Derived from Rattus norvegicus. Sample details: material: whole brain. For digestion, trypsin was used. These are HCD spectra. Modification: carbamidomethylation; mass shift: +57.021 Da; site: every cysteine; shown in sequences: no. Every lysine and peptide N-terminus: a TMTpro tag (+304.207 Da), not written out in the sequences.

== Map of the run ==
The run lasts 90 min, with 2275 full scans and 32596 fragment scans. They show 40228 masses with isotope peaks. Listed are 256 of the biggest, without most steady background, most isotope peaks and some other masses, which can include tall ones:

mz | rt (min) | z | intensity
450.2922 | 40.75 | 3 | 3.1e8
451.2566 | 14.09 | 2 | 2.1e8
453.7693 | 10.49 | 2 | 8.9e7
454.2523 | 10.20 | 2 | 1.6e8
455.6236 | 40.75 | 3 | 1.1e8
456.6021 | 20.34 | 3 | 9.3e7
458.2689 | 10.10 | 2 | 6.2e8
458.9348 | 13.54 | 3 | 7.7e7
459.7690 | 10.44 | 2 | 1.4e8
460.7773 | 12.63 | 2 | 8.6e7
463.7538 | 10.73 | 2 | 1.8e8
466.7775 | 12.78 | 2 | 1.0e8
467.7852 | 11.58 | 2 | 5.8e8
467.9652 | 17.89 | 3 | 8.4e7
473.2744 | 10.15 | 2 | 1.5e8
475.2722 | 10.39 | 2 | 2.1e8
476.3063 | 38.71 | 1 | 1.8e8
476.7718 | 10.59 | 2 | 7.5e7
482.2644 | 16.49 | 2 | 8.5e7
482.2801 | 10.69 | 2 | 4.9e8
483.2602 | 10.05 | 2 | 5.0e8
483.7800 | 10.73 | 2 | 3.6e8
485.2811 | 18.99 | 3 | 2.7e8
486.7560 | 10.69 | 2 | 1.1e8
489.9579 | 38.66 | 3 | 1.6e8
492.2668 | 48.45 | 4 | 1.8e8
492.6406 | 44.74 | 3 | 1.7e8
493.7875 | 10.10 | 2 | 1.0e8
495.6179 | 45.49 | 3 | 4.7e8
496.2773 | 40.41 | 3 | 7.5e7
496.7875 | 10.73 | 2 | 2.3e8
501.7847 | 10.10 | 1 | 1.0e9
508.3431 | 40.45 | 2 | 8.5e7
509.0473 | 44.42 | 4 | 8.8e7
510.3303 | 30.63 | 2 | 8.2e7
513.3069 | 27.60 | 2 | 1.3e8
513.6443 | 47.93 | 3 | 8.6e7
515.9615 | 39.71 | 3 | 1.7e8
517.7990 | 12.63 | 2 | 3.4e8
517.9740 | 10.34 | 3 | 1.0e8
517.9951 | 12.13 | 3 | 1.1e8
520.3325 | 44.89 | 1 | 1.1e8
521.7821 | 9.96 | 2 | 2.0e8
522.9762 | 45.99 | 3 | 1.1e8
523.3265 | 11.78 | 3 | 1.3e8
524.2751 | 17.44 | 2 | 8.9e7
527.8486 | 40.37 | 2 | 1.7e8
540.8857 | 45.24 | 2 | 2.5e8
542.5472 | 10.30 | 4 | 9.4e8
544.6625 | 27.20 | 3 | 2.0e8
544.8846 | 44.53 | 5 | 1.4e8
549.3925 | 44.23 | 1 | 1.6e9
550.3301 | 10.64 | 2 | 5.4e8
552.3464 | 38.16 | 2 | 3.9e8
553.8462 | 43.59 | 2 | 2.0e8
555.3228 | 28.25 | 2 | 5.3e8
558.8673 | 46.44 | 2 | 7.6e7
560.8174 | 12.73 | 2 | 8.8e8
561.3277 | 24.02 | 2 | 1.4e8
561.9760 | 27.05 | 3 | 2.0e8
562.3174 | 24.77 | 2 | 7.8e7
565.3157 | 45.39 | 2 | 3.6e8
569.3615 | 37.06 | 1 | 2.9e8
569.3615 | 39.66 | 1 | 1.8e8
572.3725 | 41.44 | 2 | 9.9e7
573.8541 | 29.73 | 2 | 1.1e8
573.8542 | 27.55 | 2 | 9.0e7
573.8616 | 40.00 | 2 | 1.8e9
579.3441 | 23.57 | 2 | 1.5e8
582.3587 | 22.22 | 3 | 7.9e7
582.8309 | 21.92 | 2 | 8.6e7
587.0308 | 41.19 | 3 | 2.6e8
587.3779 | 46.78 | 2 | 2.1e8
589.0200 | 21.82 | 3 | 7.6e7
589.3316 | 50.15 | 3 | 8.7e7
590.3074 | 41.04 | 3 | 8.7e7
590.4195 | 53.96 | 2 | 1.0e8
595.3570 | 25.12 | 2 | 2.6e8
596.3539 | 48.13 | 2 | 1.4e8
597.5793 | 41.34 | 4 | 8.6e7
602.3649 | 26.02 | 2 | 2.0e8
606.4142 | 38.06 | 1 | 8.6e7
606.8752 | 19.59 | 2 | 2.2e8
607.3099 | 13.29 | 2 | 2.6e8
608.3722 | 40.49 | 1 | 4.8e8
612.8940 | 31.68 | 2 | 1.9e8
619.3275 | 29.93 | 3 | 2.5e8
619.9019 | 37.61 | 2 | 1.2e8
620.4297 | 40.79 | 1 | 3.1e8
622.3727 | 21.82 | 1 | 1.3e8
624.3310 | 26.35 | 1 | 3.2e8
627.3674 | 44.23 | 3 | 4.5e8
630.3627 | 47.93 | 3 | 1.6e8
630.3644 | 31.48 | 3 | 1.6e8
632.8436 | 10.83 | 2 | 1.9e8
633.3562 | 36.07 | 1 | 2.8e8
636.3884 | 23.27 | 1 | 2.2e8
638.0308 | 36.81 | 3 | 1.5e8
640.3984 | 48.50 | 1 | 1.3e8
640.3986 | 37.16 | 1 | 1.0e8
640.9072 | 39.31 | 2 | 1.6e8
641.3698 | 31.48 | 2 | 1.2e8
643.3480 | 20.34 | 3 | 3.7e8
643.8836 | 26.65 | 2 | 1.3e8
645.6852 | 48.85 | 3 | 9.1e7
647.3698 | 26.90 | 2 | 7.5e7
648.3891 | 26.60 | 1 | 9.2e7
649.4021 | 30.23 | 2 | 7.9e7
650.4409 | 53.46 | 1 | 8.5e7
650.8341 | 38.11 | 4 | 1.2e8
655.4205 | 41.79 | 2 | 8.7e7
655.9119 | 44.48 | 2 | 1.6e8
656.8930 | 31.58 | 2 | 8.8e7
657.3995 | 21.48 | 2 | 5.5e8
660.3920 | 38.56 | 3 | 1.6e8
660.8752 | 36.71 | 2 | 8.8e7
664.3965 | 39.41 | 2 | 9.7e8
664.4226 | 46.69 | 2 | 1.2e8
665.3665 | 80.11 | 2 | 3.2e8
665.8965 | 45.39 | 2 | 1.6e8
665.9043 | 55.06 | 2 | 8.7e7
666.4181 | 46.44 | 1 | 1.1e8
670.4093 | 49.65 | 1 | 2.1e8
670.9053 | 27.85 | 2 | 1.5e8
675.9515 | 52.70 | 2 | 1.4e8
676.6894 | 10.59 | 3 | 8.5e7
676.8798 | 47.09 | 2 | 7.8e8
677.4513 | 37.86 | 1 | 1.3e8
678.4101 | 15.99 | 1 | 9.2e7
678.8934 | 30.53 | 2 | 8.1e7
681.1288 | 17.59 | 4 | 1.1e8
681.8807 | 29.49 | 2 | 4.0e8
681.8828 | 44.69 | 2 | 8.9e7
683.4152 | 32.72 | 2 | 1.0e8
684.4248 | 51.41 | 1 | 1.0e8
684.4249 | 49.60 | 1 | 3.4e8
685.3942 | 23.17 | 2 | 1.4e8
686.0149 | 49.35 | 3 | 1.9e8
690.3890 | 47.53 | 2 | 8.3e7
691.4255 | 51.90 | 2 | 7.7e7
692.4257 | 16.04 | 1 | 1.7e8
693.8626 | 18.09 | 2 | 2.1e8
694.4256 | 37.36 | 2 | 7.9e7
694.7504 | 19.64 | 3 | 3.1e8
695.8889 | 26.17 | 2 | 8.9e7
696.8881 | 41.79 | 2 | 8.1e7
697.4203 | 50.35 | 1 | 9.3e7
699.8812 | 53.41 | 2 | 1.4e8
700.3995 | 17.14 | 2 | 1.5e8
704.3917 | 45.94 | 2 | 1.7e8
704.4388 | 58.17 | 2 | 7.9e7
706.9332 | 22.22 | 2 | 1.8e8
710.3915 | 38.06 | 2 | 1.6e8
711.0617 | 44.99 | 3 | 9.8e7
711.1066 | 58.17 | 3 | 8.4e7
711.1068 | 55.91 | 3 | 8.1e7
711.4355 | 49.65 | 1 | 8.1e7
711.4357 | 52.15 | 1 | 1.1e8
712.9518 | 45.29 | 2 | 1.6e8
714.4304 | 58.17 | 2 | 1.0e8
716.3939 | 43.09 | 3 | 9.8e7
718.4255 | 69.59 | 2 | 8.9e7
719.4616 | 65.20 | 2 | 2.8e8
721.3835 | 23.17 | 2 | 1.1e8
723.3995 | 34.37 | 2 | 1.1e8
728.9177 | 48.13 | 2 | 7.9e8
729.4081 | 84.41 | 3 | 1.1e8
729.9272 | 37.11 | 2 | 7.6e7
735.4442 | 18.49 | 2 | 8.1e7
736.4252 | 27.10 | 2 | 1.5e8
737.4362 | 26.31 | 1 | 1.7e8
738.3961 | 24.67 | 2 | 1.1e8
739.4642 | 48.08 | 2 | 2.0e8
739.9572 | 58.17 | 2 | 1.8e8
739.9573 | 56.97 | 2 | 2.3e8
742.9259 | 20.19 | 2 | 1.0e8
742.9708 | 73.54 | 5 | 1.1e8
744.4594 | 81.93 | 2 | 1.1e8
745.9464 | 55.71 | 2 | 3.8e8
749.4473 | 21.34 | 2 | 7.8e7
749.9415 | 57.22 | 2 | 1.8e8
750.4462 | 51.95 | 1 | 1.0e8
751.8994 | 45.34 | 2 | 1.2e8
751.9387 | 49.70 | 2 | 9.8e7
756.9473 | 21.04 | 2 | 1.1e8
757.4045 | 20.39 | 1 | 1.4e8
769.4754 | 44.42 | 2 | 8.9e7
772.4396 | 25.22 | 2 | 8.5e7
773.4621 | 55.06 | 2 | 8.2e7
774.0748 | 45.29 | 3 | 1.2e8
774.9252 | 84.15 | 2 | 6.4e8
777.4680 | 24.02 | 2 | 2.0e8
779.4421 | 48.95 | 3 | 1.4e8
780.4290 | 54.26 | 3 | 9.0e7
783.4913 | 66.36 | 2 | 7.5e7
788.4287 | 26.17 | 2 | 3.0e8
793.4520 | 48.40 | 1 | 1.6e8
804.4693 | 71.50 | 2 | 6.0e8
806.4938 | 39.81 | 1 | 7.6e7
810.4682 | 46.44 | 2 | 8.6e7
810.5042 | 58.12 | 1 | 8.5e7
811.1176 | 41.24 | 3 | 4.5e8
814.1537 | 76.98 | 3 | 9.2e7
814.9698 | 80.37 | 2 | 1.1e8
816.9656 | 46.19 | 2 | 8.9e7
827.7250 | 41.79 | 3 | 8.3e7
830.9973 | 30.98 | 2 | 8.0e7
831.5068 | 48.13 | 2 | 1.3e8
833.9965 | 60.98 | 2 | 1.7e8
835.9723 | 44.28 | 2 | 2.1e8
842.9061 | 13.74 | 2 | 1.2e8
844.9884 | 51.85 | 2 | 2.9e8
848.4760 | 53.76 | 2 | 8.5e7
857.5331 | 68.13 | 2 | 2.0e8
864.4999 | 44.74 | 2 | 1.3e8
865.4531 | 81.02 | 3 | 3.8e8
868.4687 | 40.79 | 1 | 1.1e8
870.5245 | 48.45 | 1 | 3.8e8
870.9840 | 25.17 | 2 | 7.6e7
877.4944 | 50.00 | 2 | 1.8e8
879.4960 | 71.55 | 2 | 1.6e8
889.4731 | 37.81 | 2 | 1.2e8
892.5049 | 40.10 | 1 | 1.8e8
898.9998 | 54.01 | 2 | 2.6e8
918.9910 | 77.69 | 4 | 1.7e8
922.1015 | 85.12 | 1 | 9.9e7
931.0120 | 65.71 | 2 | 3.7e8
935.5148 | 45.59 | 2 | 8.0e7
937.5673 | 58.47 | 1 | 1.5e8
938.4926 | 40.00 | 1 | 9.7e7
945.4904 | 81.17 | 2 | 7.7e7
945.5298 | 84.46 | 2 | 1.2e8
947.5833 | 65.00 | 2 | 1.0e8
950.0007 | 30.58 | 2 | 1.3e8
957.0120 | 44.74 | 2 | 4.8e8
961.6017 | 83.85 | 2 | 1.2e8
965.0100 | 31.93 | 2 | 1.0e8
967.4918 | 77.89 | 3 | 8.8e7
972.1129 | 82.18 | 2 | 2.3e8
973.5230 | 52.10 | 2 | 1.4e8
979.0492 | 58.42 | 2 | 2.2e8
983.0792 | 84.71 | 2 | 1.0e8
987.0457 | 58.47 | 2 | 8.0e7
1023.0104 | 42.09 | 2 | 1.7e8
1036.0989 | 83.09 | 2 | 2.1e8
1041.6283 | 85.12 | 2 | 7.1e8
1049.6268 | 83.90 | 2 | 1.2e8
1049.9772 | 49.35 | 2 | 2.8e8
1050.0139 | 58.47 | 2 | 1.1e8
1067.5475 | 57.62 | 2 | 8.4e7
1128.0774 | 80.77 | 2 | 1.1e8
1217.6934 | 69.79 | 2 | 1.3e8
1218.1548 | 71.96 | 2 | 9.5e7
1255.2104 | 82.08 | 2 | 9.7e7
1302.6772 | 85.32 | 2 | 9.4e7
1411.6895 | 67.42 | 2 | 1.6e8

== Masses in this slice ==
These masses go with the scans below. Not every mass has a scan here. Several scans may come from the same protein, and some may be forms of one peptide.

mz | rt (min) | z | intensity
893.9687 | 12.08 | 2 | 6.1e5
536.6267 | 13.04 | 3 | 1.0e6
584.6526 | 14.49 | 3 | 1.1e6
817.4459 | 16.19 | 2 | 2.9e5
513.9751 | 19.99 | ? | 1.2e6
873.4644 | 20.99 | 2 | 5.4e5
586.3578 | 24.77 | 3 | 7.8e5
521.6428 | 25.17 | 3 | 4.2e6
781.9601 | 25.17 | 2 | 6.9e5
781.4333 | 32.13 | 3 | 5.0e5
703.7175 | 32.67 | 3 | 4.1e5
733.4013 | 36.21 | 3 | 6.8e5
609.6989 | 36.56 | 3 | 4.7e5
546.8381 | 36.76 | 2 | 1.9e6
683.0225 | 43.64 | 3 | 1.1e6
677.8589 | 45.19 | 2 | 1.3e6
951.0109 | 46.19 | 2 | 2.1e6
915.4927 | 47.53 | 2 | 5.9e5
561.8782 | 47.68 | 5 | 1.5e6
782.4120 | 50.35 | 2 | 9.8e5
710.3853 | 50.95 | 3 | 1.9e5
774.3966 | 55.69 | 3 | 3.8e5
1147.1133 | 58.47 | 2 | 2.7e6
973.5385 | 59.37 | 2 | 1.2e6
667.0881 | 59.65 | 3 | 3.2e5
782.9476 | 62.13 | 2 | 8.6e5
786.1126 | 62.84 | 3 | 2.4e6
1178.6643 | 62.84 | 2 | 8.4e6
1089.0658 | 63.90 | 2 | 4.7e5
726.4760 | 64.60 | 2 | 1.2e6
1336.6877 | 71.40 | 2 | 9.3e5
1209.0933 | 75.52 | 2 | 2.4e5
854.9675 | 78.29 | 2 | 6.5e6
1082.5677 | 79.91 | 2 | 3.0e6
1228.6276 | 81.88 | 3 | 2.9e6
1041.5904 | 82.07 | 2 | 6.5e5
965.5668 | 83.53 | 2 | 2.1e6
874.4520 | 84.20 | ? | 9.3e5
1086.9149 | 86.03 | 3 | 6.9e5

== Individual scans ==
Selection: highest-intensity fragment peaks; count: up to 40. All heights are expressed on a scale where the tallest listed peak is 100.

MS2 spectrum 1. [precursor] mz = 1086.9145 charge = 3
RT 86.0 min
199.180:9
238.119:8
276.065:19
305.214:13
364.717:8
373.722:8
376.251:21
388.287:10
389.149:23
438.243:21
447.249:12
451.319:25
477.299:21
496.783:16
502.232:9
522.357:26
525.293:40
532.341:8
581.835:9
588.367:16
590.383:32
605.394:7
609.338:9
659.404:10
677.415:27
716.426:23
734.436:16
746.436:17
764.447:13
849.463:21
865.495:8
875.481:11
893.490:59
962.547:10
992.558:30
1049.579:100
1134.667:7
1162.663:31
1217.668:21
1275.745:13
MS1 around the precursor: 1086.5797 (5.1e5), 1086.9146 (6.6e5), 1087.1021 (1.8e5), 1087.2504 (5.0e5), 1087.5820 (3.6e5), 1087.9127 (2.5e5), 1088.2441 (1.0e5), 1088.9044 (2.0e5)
Peptide candidates:
1) ATLSSEVGIIICDISNPASLDEM[Oxidation]AK | very likely, 90%
Peak assignments:
1049.58,b8+
893.49,b6+
590.38,b3+
1162.66,b9+
992.56,b7+
677.42,b4+
522.36,y2+
451.32,y1+
389.15,internal ICD
376.25,b1+
477.30,b2+
849.46,y5-CH4SO+
1217.67,y9-CH4SO+
276.07,internal CD
746.44,b5-H2O+
734.44,y4-CH4SO+
305.21,intact tag
764.45,b5+
1275.75,b10+
875.48,b6-H2O+
962.55,y6-CH4SO+
659.40,b4-H2O+
502.23,internal IICD
865.50,a6+
605.39,y3-CH4SO+
1134.67,a9+

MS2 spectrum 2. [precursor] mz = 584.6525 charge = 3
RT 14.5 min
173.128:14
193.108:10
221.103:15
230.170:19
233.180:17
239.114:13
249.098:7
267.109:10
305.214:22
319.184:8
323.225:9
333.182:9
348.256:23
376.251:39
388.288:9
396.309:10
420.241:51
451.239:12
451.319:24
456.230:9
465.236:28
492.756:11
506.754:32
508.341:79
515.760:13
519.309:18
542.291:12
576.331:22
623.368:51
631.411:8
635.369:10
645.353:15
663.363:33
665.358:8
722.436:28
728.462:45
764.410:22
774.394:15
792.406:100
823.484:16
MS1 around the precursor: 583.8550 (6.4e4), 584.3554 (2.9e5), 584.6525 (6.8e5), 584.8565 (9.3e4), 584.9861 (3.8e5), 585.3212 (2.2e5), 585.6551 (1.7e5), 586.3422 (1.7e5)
Peptide candidates:
1) DVGSEHTVDGK | near certain, 99%
Peak assignments:
792.41,b5+
508.34,y2+
420.24,b1+
623.37,y3+
663.36,b4+
506.75,b7-H2O++
465.24,b6++
722.44,y4+
451.32,y1+
576.33,b3+
764.41,a5+
305.21,intact tag
519.31,b2+
823.48,y5+
774.39,b5-H2O+
645.35,b4-H2O+
221.10,internal HT-H2O
239.11,internal HT
515.76,b7++
267.11,internal EH
635.37,a4+
456.23,b6-H2O++
249.10,internal EH-H2O

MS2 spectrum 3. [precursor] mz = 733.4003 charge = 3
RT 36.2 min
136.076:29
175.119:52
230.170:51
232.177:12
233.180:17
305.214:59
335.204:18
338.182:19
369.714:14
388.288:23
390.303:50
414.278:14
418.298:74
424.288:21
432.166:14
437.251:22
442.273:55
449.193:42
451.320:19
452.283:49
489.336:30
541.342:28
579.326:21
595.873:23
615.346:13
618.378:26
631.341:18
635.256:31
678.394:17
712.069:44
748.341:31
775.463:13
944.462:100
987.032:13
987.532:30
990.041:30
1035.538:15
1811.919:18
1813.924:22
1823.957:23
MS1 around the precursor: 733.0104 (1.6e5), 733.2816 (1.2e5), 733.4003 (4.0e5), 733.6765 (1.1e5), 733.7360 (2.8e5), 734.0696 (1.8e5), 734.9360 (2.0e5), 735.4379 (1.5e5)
Peptide candidates:
1) IAEM[Oxidation]GKPVLGENCR | near certain, 99%
Peak assignments:
944.46,y8+
418.30,b1+
305.21,intact tag
175.12,y1+
390.30,a1+
712.07,p-CH4SO+++
449.19,y3+
748.34,y6+
635.26,y5+
489.34,b2+
618.38,b3+
432.17,y3-NH3+

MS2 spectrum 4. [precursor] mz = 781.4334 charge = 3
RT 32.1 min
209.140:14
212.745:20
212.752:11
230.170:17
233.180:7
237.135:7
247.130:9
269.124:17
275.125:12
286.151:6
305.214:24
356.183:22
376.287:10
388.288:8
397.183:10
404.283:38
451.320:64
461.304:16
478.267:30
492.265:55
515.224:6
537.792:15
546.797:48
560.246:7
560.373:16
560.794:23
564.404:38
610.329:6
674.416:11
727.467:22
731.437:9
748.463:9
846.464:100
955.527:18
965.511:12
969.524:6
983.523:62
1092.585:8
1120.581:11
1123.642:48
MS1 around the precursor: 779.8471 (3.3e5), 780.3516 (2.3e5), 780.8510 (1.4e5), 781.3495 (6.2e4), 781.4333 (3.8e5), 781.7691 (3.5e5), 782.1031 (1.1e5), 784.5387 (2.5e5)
Peptide candidates:
1) VGVNGDHHVPGNQYLK | near certain, 99%
Peak assignments:
846.46,b6+
451.32,y1+
983.52,b7+
492.27,b7++
1123.64,y7+
404.28,b1+
564.40,y2+
305.21,intact tag
560.79,b8++
727.47,y3+
955.53,a7+
269.12,internal PGN
560.37,b3+
461.30,b2+
209.14,internal HV-CO
965.51,b7-H2O+
275.13,internal HH
1120.58,b8+
674.42,b4+
376.29,a1+
397.18,internal PGNQ
731.44,b5+
247.13,internal HH-CO
1092.59,a8+
237.14,internal HV
560.25,internal PGNQY
610.33,b9++

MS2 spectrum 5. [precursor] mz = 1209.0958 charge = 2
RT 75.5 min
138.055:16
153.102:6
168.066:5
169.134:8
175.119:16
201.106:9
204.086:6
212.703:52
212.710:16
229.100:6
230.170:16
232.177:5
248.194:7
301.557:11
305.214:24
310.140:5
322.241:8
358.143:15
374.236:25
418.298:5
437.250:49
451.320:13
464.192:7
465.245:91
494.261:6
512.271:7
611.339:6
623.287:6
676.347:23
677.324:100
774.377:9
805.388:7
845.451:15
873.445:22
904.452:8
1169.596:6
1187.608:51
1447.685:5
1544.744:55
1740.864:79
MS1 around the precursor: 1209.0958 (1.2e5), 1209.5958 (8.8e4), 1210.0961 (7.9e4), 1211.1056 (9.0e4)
Peptide candidates:
1) CPDPVPMEPSVVEVICER | near certain, 99%
Peak assignments:
677.32,b3+
465.25,b1+
1740.86,y15+
1544.74,y13+
1187.61,y10+
437.25,a1+
305.21,intact tag
676.35,y5+
873.45,b5+
175.12,y1+
845.45,a5+
358.14,internal PME
774.38,b4+
201.11,internal PM-CO
904.45,y7+
805.39,y6+
512.27,internal PSVVE
464.19,y3+
611.34,internal PSVVEV
229.10,internal PM
1169.60,y10-H2O+
310.14,internal PDP
1447.69,y12+

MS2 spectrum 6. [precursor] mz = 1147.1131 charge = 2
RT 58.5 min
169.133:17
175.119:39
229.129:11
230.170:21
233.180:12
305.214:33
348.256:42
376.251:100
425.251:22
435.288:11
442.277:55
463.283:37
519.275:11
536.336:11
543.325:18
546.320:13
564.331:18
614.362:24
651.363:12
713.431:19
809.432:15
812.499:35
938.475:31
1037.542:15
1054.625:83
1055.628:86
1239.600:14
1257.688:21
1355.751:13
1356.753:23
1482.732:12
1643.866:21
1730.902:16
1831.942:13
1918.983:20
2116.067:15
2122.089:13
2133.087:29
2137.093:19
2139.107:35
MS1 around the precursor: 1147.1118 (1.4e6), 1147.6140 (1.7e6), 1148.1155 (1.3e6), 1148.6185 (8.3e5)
Peptide candidates:
1) ASTSGTEVSDLEVVATPVAR | near certain, 99%
Peak assignments:
376.25,b1+
1055.63,y10+ 13C
1054.63,y10+
442.28,y4+
348.26,a1+
175.12,y1+
463.28,b2+
812.50,y8+
305.21,intact tag
938.48,b7+
614.36,y6+
425.25,y4-NH3+
713.43,y7+
564.33,b3+
543.33,y5+
809.43,b6+
1037.54,b8+
1239.60,b10+
1355.75,y13+
546.32,b3-H2O+
651.36,b4+
229.13,y2-NH3+
435.29,a2+
536.34,a3+

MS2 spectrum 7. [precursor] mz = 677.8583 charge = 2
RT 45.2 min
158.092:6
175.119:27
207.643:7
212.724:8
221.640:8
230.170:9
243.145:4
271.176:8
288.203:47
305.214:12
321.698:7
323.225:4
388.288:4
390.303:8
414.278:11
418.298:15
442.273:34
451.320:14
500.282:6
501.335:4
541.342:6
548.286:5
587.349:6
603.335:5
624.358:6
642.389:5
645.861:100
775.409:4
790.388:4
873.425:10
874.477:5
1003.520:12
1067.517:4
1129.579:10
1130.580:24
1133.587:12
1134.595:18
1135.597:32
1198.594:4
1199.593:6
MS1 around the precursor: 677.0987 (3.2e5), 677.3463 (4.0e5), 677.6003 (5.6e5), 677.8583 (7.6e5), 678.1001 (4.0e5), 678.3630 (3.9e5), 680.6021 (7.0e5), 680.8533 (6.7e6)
Peptide candidates:
1) LM[Oxidation]CGGVEIR | near certain, 99%
Peak assignments:
645.86,p-CH4SO++
288.20,y2+
175.12,y1+
418.30,b1+
305.21,intact tag
1003.52,b7-CH4SO+
873.43,y8-CH4SO+
390.30,a1+
271.18,y2-NH3+
158.09,y1-NH3+
874.48,b6-CH4SO+
775.41,b5-CH4SO+
1067.52,b7+
790.39,y7+
501.34,b2-CH4SO+

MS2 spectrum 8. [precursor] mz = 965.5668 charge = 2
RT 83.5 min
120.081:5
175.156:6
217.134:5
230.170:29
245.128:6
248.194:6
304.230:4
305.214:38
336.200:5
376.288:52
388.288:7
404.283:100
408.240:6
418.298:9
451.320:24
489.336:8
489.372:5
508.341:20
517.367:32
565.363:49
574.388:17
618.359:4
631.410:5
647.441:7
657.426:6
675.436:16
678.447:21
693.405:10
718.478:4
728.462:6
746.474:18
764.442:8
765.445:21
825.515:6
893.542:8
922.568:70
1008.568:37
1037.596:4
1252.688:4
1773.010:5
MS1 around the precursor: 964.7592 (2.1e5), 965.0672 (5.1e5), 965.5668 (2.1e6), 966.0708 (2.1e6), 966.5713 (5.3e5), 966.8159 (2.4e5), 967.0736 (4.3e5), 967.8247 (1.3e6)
Peptide candidates:
1) VLGTAFDPFLGGK | near certain, 99%
Peak assignments:
404.28,b1+
922.57,y6+
376.29,a1+
565.36,y3+
305.21,intact tag
1008.57,b7+
517.37,b2+
451.32,y1+
678.45,y4+
508.34,y2+
746.47,b5+
574.39,b3+
675.44,b4+
893.54,b6+
647.44,a4+
245.13,internal PF
657.43,b4-H2O+
728.46,b5-H2O+
825.52,y5+
120.08,Imm-F
217.13,internal PF-CO
489.37,a2+
718.48,a5+
1037.60,y7+
1252.69,b9+

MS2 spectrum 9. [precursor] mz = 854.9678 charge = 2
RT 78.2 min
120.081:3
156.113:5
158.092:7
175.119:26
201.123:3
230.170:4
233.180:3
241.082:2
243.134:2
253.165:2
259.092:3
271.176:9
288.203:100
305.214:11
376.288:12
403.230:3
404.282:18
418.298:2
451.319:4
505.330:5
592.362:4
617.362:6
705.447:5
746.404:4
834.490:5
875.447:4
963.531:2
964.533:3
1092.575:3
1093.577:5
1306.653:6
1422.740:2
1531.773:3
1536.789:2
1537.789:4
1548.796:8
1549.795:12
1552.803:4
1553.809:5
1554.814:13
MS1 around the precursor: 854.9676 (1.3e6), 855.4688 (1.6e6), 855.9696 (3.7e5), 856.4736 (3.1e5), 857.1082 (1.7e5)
Peptide candidates:
1) VTSLEEELTDLR | near certain, 99%
Peak assignments:
288.20,y2+
175.12,y1+
404.28,b1+
376.29,a1+
305.21,intact tag
271.18,y2-NH3+
158.09,y1-NH3+
617.36,y5+
834.49,b5+
705.45,b4+
505.33,b2+
592.36,b3+
746.40,y6+
875.45,y7+
1092.58,b7+
403.23,y3+
201.12,internal SL
259.09,internal EE
963.53,b6+
243.13,internal LE
241.08,internal EE-H2O

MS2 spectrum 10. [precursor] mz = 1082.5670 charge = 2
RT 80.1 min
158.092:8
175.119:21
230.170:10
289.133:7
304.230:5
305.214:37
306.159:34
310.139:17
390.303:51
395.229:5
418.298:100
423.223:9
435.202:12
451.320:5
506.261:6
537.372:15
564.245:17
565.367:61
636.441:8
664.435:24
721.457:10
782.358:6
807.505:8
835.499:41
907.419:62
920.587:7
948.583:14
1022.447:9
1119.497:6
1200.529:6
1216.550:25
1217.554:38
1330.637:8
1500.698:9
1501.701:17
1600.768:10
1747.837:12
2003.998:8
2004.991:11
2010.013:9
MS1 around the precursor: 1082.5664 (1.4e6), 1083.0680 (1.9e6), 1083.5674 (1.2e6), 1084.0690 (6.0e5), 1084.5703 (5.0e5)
Peptide candidates:
1) LFVGNLPPDITEEEMR | near certain, 99%
Peak assignments:
418.30,b1+
907.42,y7+
565.37,b2+
390.30,a1+
835.50,b5+
305.21,intact tag
306.16,y2+
1216.55,y10+
664.44,b3+
175.12,y1+
310.14,internal PPD
564.25,y4+
537.37,a2+
948.58,b6+
435.20,y3+
721.46,b4+
1500.70,y13+
423.22,internal LPPD
1022.45,y8+
158.09,y1-NH3+
636.44,a3+
807.51,a5+
920.59,a6+
289.13,y2-NH3+
1119.50,y9+

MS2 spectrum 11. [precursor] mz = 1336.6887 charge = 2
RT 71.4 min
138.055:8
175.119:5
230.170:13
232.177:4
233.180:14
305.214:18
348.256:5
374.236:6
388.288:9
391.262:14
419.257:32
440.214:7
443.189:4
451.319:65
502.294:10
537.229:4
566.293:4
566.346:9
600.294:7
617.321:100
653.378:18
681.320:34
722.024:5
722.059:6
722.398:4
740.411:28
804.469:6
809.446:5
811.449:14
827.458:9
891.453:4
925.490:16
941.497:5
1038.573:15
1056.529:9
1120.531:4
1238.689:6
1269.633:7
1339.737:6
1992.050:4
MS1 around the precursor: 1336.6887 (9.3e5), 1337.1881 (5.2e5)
Peptide candidates:
1) NM[Oxidation]DPLNDNVTSLLNASSDK | near certain, 99%
Peak assignments:
617.32,b3-CH4SO+
451.32,y1+
681.32,b3+
419.26,b1+
740.41,y4+
653.38,y3+
305.21,intact tag
925.49,y6+
1038.57,y7+
811.45,y5+
391.26,a1+
502.29,b2-CH4SO+
566.35,y2+
827.46,b5-CH4SO+
1056.53,b7-CH4SO+
440.21,internal DPLN
1269.63,b9-CH4SO+
1339.74,y10+
1238.69,y9+
941.50,b6-CH4SO+
891.45,b5+
1992.05,y16+
566.29,b2+
443.19,internal NDNV
722.40,y4-H2O+
1120.53,b7+

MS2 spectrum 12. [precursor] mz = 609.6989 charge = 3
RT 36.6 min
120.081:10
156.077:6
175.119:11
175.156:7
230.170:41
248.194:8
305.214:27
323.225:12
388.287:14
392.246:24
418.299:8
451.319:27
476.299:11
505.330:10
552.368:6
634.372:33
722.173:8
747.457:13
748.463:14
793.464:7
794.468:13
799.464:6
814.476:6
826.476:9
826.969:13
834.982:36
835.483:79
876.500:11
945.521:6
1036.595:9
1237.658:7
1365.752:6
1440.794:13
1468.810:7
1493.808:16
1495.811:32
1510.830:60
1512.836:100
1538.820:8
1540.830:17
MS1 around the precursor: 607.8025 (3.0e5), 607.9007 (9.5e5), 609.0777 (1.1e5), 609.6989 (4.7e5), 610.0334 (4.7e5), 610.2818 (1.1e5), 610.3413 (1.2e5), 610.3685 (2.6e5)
Peptide candidates:
1) SIELESVRGTK | near certain, 99%
Peak assignments:
634.37,b3+
451.32,y1+
305.21,intact tag
392.25,b1+
748.46,y4-NH3+
747.46,b4+
476.30,y6++
876.50,b5+
505.33,b2+
552.37,y2+
945.52,b6-H2O+

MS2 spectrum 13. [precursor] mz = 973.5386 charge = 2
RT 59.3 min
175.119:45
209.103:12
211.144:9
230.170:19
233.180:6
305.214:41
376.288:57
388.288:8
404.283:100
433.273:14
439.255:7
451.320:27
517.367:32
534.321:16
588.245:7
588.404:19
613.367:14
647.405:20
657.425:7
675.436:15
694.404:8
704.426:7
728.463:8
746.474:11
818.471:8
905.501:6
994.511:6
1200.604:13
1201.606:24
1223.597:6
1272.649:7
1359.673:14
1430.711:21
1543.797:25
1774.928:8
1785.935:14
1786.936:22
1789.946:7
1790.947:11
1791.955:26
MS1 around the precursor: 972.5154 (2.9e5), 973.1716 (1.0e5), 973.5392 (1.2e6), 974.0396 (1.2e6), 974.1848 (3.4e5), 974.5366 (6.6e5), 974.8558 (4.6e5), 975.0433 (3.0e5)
Peptide candidates:
1) VIASAPSGMSQPLLDR | very likely, 90%
Peak assignments:
404.28,b1+
376.29,a1+
175.12,y1+
305.21,intact tag
517.37,b2+
588.40,b3+
675.44,b4+
613.37,y5+
1200.60,y11+
746.47,b5+
211.14,internal PL
728.46,b5-H2O+
439.26,internal PLLD
588.25,internal PSGMSQ
657.43,b4-H2O+

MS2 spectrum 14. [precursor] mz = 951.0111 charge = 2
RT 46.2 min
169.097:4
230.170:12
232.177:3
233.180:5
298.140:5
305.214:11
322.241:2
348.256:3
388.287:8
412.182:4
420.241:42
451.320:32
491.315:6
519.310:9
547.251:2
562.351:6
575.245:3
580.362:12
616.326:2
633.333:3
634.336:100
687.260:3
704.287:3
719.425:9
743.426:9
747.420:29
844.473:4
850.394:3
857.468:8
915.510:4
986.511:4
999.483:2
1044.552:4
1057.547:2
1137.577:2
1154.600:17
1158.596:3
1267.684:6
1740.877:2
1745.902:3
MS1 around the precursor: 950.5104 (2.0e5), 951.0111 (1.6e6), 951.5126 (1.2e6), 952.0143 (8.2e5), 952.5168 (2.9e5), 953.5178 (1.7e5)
Peptide candidates:
1) DVDLPAENYEK | near certain, 99%
Peak assignments:
634.34,b3+
420.24,b1+
451.32,y1+
747.42,b4+
1154.60,y7+
580.36,y2+
305.21,intact tag
743.43,y3+
519.31,b2+
719.43,a4+
857.47,y4+
1267.68,y8+
491.32,a2+
562.35,y2-H2O+
298.14,internal PAE
1044.55,b7+
412.18,internal PAEN
986.51,y5+
915.51,b6+
844.47,b5+
169.10,internal PA
575.25,internal PAENY
1158.60,b8+
704.29,internal PAENYE
616.33,b3-H2O+
1057.55,y6+
1137.58,y7-NH3+

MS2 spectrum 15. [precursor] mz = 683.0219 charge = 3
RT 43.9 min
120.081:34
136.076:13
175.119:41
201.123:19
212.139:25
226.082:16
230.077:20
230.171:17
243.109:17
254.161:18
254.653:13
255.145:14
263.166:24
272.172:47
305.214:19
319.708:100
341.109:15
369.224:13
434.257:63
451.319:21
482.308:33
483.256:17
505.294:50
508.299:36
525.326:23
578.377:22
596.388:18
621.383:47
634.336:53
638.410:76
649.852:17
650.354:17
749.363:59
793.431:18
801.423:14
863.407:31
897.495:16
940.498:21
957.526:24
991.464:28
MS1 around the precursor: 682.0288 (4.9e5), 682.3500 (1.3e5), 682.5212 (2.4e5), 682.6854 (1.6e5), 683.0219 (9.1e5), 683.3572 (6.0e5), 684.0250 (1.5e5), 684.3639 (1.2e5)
Peptide candidates:
1) EAEDNQVFGDLPRPR | near certain, 99%
Peak assignments:
319.71,y5++
638.41,y5+
434.26,b1+
749.36,b4+
634.34,b3+
505.29,b2+
272.17,y2+
621.38,y5-NH3+
175.12,y1+
508.30,y4-NH3+
120.08,Imm-F
863.41,b5+
991.46,b6+
263.17,y4++
957.53,y8+
525.33,y4+
940.50,y8-NH3+
230.08,internal DN
305.21,intact tag
254.16,y2-H2O+
793.43,y7-NH3+
650.35,y11++ 13C
649.85,y11++
243.11,internal NQ
255.15,y2-NH3+
254.65,y4-NH3++

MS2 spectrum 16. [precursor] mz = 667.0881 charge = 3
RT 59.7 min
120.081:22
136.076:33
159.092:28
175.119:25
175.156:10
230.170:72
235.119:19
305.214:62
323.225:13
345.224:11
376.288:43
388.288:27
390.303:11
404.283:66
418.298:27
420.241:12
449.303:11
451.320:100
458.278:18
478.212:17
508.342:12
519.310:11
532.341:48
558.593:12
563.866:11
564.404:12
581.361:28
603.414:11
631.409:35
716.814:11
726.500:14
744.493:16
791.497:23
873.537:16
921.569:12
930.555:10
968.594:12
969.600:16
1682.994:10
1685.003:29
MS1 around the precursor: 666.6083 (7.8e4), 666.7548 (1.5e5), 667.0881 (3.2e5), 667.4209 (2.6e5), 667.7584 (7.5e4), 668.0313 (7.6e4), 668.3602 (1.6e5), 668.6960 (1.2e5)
Peptide candidates:
1) VQVLEGWKK | near certain, 99%
Peak assignments:
451.32,y1+
404.28,b1+
305.21,intact tag
532.34,b2+
376.29,a1+
631.41,b3+
159.09,Imm-W
744.49,b4+
873.54,b5+
563.87,y4++
603.41,a3+
930.56,b6+

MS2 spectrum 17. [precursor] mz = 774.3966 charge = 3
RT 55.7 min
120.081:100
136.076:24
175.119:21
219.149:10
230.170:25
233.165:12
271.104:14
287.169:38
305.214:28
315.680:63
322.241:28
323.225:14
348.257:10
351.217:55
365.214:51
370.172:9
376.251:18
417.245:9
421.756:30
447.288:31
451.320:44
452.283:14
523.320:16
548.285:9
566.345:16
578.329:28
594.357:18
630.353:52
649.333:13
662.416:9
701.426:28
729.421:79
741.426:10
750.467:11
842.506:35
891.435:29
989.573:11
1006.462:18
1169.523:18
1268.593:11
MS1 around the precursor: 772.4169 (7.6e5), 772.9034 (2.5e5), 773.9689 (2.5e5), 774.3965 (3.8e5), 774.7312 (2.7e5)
Peptide candidates:
1) M[Oxidation]QGGVLFVYDNQTMLER | very likely, 90%
Peak assignments:
120.08,Imm-F
729.42,b5-CH4SO+
630.35,b4-CH4SO+
842.51,b6-CH4SO+
891.44,y7+
305.21,intact tag
136.08,Imm-Y
175.12,y1+
1169.52,y9+
1006.46,y8+
649.33,y5+
989.57,b7-CH4SO+
1268.59,y10+
548.29,y4+
417.25,y3+

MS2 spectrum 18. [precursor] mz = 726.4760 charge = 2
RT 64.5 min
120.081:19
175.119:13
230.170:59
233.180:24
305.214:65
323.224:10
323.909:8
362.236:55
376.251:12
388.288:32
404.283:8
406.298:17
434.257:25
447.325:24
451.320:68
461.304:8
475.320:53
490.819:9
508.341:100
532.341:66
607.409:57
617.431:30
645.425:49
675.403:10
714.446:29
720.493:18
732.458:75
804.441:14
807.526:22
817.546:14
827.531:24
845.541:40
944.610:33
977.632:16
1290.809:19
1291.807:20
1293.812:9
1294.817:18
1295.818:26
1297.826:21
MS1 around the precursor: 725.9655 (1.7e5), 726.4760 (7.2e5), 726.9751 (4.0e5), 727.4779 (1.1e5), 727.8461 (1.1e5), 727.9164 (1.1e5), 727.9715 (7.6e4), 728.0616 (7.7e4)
Peptide candidates:
1) GLGLSIVGK | near certain, 99%
Peak assignments:
508.34,y2+
732.46,b5+
451.32,y1+
532.34,b3+
305.21,intact tag
607.41,y3+
362.24,b1+
475.32,b2+
645.43,b4+
845.54,b6+
944.61,b7+
617.43,a4+
714.45,b5-H2O+
447.33,a2+
827.53,b6-H2O+
807.53,y5+
720.49,y4+
977.63,y7+
817.55,a6+

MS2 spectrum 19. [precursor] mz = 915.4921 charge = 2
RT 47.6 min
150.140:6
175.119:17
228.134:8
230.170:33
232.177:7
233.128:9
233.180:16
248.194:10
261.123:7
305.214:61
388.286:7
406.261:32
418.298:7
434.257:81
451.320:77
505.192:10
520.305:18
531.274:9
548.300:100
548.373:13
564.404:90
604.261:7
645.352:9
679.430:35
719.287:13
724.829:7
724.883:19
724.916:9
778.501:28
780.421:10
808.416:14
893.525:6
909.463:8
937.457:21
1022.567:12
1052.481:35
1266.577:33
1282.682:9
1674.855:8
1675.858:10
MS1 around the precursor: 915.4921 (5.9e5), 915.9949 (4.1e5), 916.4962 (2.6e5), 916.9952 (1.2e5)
Peptide candidates:
1) ENPYEDVDLK | near certain, 99%
Peak assignments:
548.30,b2+
564.40,y2+
434.26,b1+
451.32,y1+
305.21,intact tag
679.43,y3+
1052.48,b6+
1266.58,b8+
406.26,a1+
778.50,y4+
937.46,b5+
520.31,a2+
808.42,b4+
719.29,internal PYEDVD
1022.57,y6+
780.42,a4+
505.19,internal PYED
233.13,internal PY-CO
1282.68,y8+
645.35,b3+
531.27,b2-NH3+
909.46,a5+
604.26,internal PYEDV
261.12,internal PY
893.53,y5+

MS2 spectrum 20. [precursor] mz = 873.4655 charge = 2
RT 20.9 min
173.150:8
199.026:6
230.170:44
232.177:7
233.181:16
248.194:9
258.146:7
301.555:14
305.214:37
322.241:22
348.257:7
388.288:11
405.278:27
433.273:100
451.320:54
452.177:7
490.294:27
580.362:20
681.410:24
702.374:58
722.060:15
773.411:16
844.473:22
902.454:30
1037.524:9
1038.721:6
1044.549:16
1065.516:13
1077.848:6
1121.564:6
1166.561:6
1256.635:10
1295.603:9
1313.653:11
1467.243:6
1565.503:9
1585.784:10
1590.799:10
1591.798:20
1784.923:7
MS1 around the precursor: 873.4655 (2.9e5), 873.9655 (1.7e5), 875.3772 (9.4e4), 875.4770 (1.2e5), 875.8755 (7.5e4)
Peptide candidates:
1) QGPDAEYTEK | near certain, 99%
Peak assignments:
433.27,b1+
702.37,b4+
451.32,y1+
305.21,intact tag
902.45,b6+
490.29,b2+
405.28,a1+
681.41,y3+
844.47,y4+
580.36,y2+
1044.55,y6+
773.41,b5+
1065.52,b7+
1313.65,y9+
1256.64,y8+
1037.52,a7+
1295.60,b9+
1166.56,b8+

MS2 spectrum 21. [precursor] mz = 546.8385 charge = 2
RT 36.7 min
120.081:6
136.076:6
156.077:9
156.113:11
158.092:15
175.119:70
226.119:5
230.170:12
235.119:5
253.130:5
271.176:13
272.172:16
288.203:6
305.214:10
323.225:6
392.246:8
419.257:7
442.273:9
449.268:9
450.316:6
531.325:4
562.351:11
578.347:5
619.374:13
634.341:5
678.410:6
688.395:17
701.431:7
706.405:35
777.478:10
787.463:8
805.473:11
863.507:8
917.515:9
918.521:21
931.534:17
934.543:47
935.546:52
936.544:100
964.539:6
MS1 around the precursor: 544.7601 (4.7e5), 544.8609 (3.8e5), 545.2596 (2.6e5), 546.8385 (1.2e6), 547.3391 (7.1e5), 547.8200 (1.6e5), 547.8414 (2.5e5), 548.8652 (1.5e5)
Peptide candidates:
1) SGLGSVLR | near certain, 99%
Peak assignments:
175.12,y1+
706.41,b5+
688.40,b5-H2O+
158.09,y1-NH3+
271.18,y2-NH3+
619.37,b4+
562.35,b3+
805.47,b6+
777.48,a6+
305.21,intact tag
449.27,b2+
392.25,b1+
787.46,b6-H2O+
701.43,y7+
288.20,y2+
678.41,a5+
531.33,y5+

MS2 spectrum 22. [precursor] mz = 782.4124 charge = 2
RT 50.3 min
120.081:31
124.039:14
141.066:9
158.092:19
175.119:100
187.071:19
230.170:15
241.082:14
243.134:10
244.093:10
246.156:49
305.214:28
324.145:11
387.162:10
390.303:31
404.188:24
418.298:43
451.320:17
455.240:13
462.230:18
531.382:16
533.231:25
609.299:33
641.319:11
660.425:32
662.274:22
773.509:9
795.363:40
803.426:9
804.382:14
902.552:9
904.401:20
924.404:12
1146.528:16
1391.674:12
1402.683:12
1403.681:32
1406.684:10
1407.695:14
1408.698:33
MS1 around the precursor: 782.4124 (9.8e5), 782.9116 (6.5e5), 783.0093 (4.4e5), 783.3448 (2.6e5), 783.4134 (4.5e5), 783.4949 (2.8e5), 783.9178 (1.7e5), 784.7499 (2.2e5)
Peptide candidates:
1) ILELEEENDR | near certain, 99%
Peak assignments:
175.12,y1+
418.30,b1+
660.43,b3+
390.30,a1+
305.21,intact tag
533.23,y4+
404.19,y3+
662.27,y5+
904.40,y7+
158.09,y1-NH3+
531.38,b2+
1146.53,y9+
244.09,internal EN
387.16,y3-NH3+
243.13,internal LE
773.51,b4+
902.55,b5+

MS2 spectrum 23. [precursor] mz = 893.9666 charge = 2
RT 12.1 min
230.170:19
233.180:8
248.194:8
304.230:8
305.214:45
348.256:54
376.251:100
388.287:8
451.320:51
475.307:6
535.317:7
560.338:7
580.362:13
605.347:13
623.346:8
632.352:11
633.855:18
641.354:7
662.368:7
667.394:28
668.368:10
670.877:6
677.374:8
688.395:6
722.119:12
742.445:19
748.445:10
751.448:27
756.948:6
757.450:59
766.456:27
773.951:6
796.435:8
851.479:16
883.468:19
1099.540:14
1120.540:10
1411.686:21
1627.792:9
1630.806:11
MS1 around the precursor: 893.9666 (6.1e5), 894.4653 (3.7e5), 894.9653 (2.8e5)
Peptide candidates:
1) APSQSESESEK | near certain, 99%
Peak assignments:
376.25,b1+
348.26,a1+
451.32,y1+
305.21,intact tag
667.39,y3+
1411.69,y10+
883.47,y5+
1099.54,y7+
580.36,y2+
1120.54,b8+
796.44,y4+
560.34,b3+
688.40,b4+

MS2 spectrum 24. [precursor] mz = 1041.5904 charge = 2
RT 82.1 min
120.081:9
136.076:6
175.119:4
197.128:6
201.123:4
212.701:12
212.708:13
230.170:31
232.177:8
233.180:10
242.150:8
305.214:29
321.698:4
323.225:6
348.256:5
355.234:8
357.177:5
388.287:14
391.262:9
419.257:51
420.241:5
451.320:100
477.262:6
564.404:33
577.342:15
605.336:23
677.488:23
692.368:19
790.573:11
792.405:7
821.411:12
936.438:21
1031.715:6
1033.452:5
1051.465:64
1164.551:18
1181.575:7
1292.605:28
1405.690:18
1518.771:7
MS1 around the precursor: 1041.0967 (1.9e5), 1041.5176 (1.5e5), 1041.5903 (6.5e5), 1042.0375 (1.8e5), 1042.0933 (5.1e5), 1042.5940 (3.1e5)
Peptide candidates:
1) NWSEDDLQLLIK | near certain, 99%
Peak assignments:
451.32,y1+
1051.47,b6+
419.26,b1+
564.40,y2+
305.21,intact tag
1292.61,b8+
605.34,b2+
677.49,y3+
936.44,b5+
692.37,b3+
1405.69,b9+
1164.55,b7+
577.34,a2+
821.41,b4+
790.57,y4+
391.26,a1+
355.23,internal LQL
242.15,internal LQ
1518.77,b10+
1031.72,y6+
1033.45,b6-H2O+
357.18,internal DLQ

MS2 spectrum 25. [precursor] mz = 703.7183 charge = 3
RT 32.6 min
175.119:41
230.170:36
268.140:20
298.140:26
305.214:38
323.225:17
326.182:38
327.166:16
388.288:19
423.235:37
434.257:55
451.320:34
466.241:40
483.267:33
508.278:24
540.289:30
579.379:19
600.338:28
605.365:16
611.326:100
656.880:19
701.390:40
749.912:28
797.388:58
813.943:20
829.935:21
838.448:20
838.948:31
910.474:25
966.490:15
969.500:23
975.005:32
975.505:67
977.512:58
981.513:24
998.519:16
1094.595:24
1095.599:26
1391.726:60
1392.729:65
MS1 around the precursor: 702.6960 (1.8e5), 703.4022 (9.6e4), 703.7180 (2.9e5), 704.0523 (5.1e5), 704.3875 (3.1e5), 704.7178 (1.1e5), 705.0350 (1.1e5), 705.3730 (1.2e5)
Peptide candidates:
1) EQRPAELALGEAGPPGGR | near certain, 99%
Peak assignments:
611.33,y7+
1392.73,y15+ 13C
1391.73,y15+
797.39,y9+
434.26,b1+
175.12,y1+
466.24,y5-NH3+
701.39,b3-NH3+
305.21,intact tag
483.27,y5+
838.95,y17++ 13C
540.29,y6+
600.34,b8++
749.91,b11++
1095.60,y12+ 13C
298.14,internal PAE
910.47,y10+
508.28,b6++
1094.60,y12+
981.51,y11+
829.94,y17-NH3++
838.45,y17++
813.94,b13++
656.88,b9++
998.52,b6-NH3+

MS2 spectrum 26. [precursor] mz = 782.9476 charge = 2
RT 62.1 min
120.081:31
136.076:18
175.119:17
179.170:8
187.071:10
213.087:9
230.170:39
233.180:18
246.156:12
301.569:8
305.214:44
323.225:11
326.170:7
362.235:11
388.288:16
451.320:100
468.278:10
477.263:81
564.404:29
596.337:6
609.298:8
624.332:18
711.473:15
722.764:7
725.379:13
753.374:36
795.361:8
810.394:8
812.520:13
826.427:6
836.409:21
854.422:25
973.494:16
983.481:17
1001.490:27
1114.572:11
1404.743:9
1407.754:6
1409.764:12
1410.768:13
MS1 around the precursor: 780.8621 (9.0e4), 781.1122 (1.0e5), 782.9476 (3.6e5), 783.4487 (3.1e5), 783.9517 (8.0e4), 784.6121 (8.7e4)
Peptide candidates:
1) GDFETFIK | near certain, 99%
Peak assignments:
451.32,y1+
477.26,b2+
305.21,intact tag
753.37,b4+
120.08,Imm-F
564.40,y2+
1001.49,b6+
854.42,b5+
836.41,b5-H2O+
624.33,b3+
983.48,b6-H2O+
973.49,a6+
711.47,y3+
725.38,a4+
812.52,y4+
362.24,b1+
1114.57,b7+
826.43,a5+
596.34,a3+

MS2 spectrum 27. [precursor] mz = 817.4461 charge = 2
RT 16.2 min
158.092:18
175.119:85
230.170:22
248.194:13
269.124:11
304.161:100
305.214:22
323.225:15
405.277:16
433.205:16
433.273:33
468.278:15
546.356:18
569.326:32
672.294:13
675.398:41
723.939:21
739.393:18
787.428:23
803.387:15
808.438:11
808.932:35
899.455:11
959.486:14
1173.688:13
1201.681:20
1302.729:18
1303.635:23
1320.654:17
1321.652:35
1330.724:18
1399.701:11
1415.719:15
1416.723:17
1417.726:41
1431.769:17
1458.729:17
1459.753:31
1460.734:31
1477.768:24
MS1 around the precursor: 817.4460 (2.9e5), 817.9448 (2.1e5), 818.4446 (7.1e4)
Peptide candidates:
1) QLELRQEEER | near certain, 99%
Peak assignments:
304.16,y2+
175.12,y1+
675.40,b3+
808.93,p-NH3++
433.27,b1+
305.21,intact tag
1201.68,b7+
1302.73,a8+
546.36,b2+
1330.72,b8+
158.09,y1-NH3+
405.28,a1+
433.21,y3+
959.49,y7+
1173.69,a7+
672.29,y5-H2O+
808.44,p-H2O++

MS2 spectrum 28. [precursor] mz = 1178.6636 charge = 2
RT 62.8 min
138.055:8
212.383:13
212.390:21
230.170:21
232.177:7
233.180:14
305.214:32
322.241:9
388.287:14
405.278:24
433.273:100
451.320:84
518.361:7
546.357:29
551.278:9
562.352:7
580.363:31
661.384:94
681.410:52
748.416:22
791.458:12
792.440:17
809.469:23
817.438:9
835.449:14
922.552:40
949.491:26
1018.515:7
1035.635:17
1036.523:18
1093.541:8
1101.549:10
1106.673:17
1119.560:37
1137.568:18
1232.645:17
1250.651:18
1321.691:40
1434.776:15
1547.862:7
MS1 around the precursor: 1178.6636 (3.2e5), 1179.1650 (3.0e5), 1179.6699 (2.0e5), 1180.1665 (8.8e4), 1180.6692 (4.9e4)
Peptide candidates:
1) QLDSSNSTIAILQTEK | near certain, 99%
Peak assignments:
433.27,b1+
661.38,b3+
451.32,y1+
681.41,y3+
922.55,y5+
1321.69,b10+
1119.56,b8-H2O+
305.21,intact tag
580.36,y2+
546.36,b2+
949.49,b6+
405.28,a1+
809.47,y4+
748.42,b4+
1137.57,b8+
1036.52,b7+
1250.65,b9+
1106.67,y7+
1035.64,y6+
792.44,y4-NH3+
1232.65,b9-H2O+
1434.78,b11+
835.45,b5+
791.46,y4-H2O+
817.44,b5-H2O+
518.36,a2+
1547.86,b12+
562.35,y2-H2O+
1018.52,b7-H2O+

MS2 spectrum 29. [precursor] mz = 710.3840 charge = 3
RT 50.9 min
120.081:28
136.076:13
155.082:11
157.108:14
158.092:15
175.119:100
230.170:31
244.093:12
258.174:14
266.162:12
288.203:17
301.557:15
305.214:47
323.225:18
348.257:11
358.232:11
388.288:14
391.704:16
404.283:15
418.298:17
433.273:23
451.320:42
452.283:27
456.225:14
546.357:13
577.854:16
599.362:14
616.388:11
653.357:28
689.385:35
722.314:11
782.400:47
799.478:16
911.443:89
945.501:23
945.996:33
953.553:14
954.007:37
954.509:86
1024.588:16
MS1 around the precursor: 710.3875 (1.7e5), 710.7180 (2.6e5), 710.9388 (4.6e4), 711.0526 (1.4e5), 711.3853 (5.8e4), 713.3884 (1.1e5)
Peptide candidates:
1) FSNEEIAM[Oxidation]ATVTALRR | near certain, 99%
Peak assignments:
175.12,y1+
911.44,b5+
782.40,b4+
305.21,intact tag
120.08,Imm-F
653.36,b3+
452.28,b1+
799.48,y7-NH3+
158.09,y1-NH3+
157.11,y1-H2O+
599.36,y5-NH3+
258.17,y4++
616.39,y5+
358.23,y6++

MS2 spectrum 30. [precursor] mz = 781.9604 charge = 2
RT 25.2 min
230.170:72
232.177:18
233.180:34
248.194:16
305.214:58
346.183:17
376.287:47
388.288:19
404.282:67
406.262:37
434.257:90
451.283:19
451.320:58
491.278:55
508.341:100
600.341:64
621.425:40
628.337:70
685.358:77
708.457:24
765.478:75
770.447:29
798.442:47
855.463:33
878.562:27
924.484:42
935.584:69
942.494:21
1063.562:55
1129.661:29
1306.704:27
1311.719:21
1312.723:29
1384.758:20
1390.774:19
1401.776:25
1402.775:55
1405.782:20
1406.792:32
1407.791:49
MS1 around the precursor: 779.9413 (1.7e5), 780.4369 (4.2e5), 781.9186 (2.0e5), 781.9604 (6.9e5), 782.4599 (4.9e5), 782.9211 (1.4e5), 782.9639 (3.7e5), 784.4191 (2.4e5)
Peptide candidates:
1) EGHGLGSLGK | near certain, 99%
Peak assignments:
508.34,y2+
434.26,b1+
685.36,b4+
765.48,y5+
628.34,b3+
935.58,y7+
600.34,a3+
305.21,intact tag
451.32,y1+
491.28,b2+
798.44,b5+
924.48,b7-H2O+
621.43,y3+
406.26,a1+
855.46,b6+
1129.66,y9+
770.45,a5+
878.56,y6+
708.46,y4+
942.49,b7+

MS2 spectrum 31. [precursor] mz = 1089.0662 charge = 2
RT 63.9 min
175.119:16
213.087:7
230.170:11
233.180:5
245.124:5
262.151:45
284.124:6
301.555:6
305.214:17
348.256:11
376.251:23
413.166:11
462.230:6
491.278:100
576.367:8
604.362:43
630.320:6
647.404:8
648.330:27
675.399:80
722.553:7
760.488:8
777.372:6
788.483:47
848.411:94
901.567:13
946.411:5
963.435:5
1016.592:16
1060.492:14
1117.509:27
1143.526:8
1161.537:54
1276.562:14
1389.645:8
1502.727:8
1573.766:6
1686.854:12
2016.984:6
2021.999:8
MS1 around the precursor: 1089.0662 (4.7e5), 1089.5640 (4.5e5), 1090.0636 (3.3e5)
Peptide candidates:
1) ADLALIDTPDAESVAESR | near certain, 99%
Peak assignments:
491.28,b2+
848.41,y8+
675.40,b4+
1161.54,y11+
788.48,b5+
262.15,y2+
604.36,b3+
648.33,y6+
376.25,b1+
305.21,intact tag
175.12,y1+
1016.59,b7+
1276.56,y12+
1060.49,y10+
901.57,b6+
1686.85,y16+
413.17,internal PDAE
348.26,a1+
1389.65,y13+
647.40,a4+
760.49,a5+
1143.53,y11-H2O+
576.37,a3+
1502.73,y14+
213.09,internal PD
1573.77,y15+
284.12,internal PDA
630.32,y6-H2O+
462.23,y4+
777.37,y7+
245.12,y2-NH3+
963.44,y9+
946.41,y9-NH3+

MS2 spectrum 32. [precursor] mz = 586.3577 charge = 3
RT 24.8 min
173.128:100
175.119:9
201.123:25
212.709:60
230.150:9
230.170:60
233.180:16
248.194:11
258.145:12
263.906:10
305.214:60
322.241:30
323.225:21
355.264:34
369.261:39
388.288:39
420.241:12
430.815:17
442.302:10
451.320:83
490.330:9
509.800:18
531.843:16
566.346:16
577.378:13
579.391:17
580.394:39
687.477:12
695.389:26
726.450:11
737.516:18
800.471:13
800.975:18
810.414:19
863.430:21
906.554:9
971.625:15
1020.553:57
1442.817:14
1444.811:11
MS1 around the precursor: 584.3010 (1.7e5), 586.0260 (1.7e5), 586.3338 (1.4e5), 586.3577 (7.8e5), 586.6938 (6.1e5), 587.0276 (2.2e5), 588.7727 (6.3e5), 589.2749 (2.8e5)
Peptide candidates:
1) KPLDEDK | near certain, 99%
Peak assignments:
451.32,y1+
305.21,intact tag
1020.55,y6+
369.26,b1++
695.39,y3+
810.41,y4+
737.52,b1+
531.84,b4++
566.35,y2+

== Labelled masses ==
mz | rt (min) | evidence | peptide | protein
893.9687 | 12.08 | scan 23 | APSQSESESEK | Mpdz
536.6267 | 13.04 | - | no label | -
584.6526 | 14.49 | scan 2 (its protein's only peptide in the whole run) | DVGSEHTVDGK | Car7 (rests on one peptide)
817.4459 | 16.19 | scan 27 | QLELRQEEER | Nono
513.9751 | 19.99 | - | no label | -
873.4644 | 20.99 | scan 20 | QGPDAEYTEK | Ephb3
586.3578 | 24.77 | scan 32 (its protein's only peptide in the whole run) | KPLDEDK | Pkib (rests on one peptide)
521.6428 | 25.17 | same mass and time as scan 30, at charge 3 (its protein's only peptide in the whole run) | EGHGLGSLGK | Sugp2 (rests on one peptide)
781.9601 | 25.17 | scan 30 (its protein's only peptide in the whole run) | EGHGLGSLGK | Sugp2 (rests on one peptide)
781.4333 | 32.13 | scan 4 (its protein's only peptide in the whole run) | VGVNGDHHVPGNQYLK | Plppr4 (rests on one peptide)
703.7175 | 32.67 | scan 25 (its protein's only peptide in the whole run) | EQRPAELALGEAGPPGGR | Jcad (rests on one peptide)
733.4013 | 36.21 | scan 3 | IAEM[Oxidation]GKPVLGENCR | Slc8a2
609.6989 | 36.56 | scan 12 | SIELESVRGTK | Nefm
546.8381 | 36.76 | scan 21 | SGLGSVLR | Gripap1
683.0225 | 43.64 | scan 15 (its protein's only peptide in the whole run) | EAEDNQVFGDLPRPR | AKT1 substrate 1 (Proline-rich) (Predicted), isoform CRA_e (A6JAT0) (rests on one peptide)
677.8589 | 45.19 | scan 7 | LM[Oxidation]CGGVEIR | Synj1
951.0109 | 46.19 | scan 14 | DVDLPAENYEK | Mpdz
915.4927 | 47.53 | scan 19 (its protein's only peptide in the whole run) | ENPYEDVDLK | Dennd2b (rests on one peptide)
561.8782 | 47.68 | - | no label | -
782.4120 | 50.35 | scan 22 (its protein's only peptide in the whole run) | ILELEEENDR | Golgb1 (rests on one peptide)
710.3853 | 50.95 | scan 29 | FSNEEIAM[Oxidation]ATVTALRR | Aldoa
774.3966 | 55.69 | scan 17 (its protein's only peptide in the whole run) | M[Oxidation]QGGVLFVYDNQTMLER | Ampd3 (rests on one peptide)
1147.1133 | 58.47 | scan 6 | ASTSGTEVSDLEVVATPVAR | Mrps30
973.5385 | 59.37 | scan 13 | VIASAPSGMSQPLLDR | Ephb3
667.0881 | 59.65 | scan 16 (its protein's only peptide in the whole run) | VQVLEGWKK | Nqo1 (rests on one peptide)
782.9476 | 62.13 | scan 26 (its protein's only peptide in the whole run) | GDFETFIK | Abcf3 (rests on one peptide)
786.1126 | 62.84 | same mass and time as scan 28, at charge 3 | QLDSSNSTIAILQTEK | Uso1
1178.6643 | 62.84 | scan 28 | QLDSSNSTIAILQTEK | Uso1
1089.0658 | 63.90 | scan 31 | ADLALIDTPDAESVAESR | Mpdz
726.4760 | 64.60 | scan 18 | GLGLSIVGK | Mpdz (or a close relative)
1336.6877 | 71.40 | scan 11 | NM[Oxidation]DPLNDNVTSLLNASSDK | Myh11
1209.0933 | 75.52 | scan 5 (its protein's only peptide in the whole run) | CPDPVPMEPSVVEVICER | Vps51 (rests on one peptide)
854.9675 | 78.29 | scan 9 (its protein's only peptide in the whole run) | VTSLEEELTDLR | Fkbp15 (rests on one peptide)
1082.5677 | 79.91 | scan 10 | LFVGNLPPDITEEEMR | Nono
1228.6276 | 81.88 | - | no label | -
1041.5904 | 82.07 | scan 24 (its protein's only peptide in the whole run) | NWSEDDLQLLIK | Dnajc2 (rests on one peptide)
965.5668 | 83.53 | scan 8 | VLGTAFDPFLGGK | Hsph1
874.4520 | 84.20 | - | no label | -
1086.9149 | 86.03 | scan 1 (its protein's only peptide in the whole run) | ATLSSEVGIIICDISNPASLDEM[Oxidation]AK | Sccpdh (rests on one peptide)

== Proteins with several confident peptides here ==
- Scans 10 and 27: 2 peptides of Non-POU domain-containing octamer-binding protein (Nono, Q5FVM4). These scans cover residues 81-96 and 344-353 of its 476 residues.
- Scans 13 and 20: 2 peptides of Ephrin type-B receptor 3 (Ephb3, A6JS76). These scans cover residues 582-591 and 899-914 of its 1048 residues.
- Scans 14, 18, 23 and 31: 4 peptides of Multiple PDZ domain protein (Mpdz, O55164). These scans cover residues 479-489, 815-832, 1268-1278 and 1719-1727 of its 2054 residues. 1 of the peptides could also come from a close relative.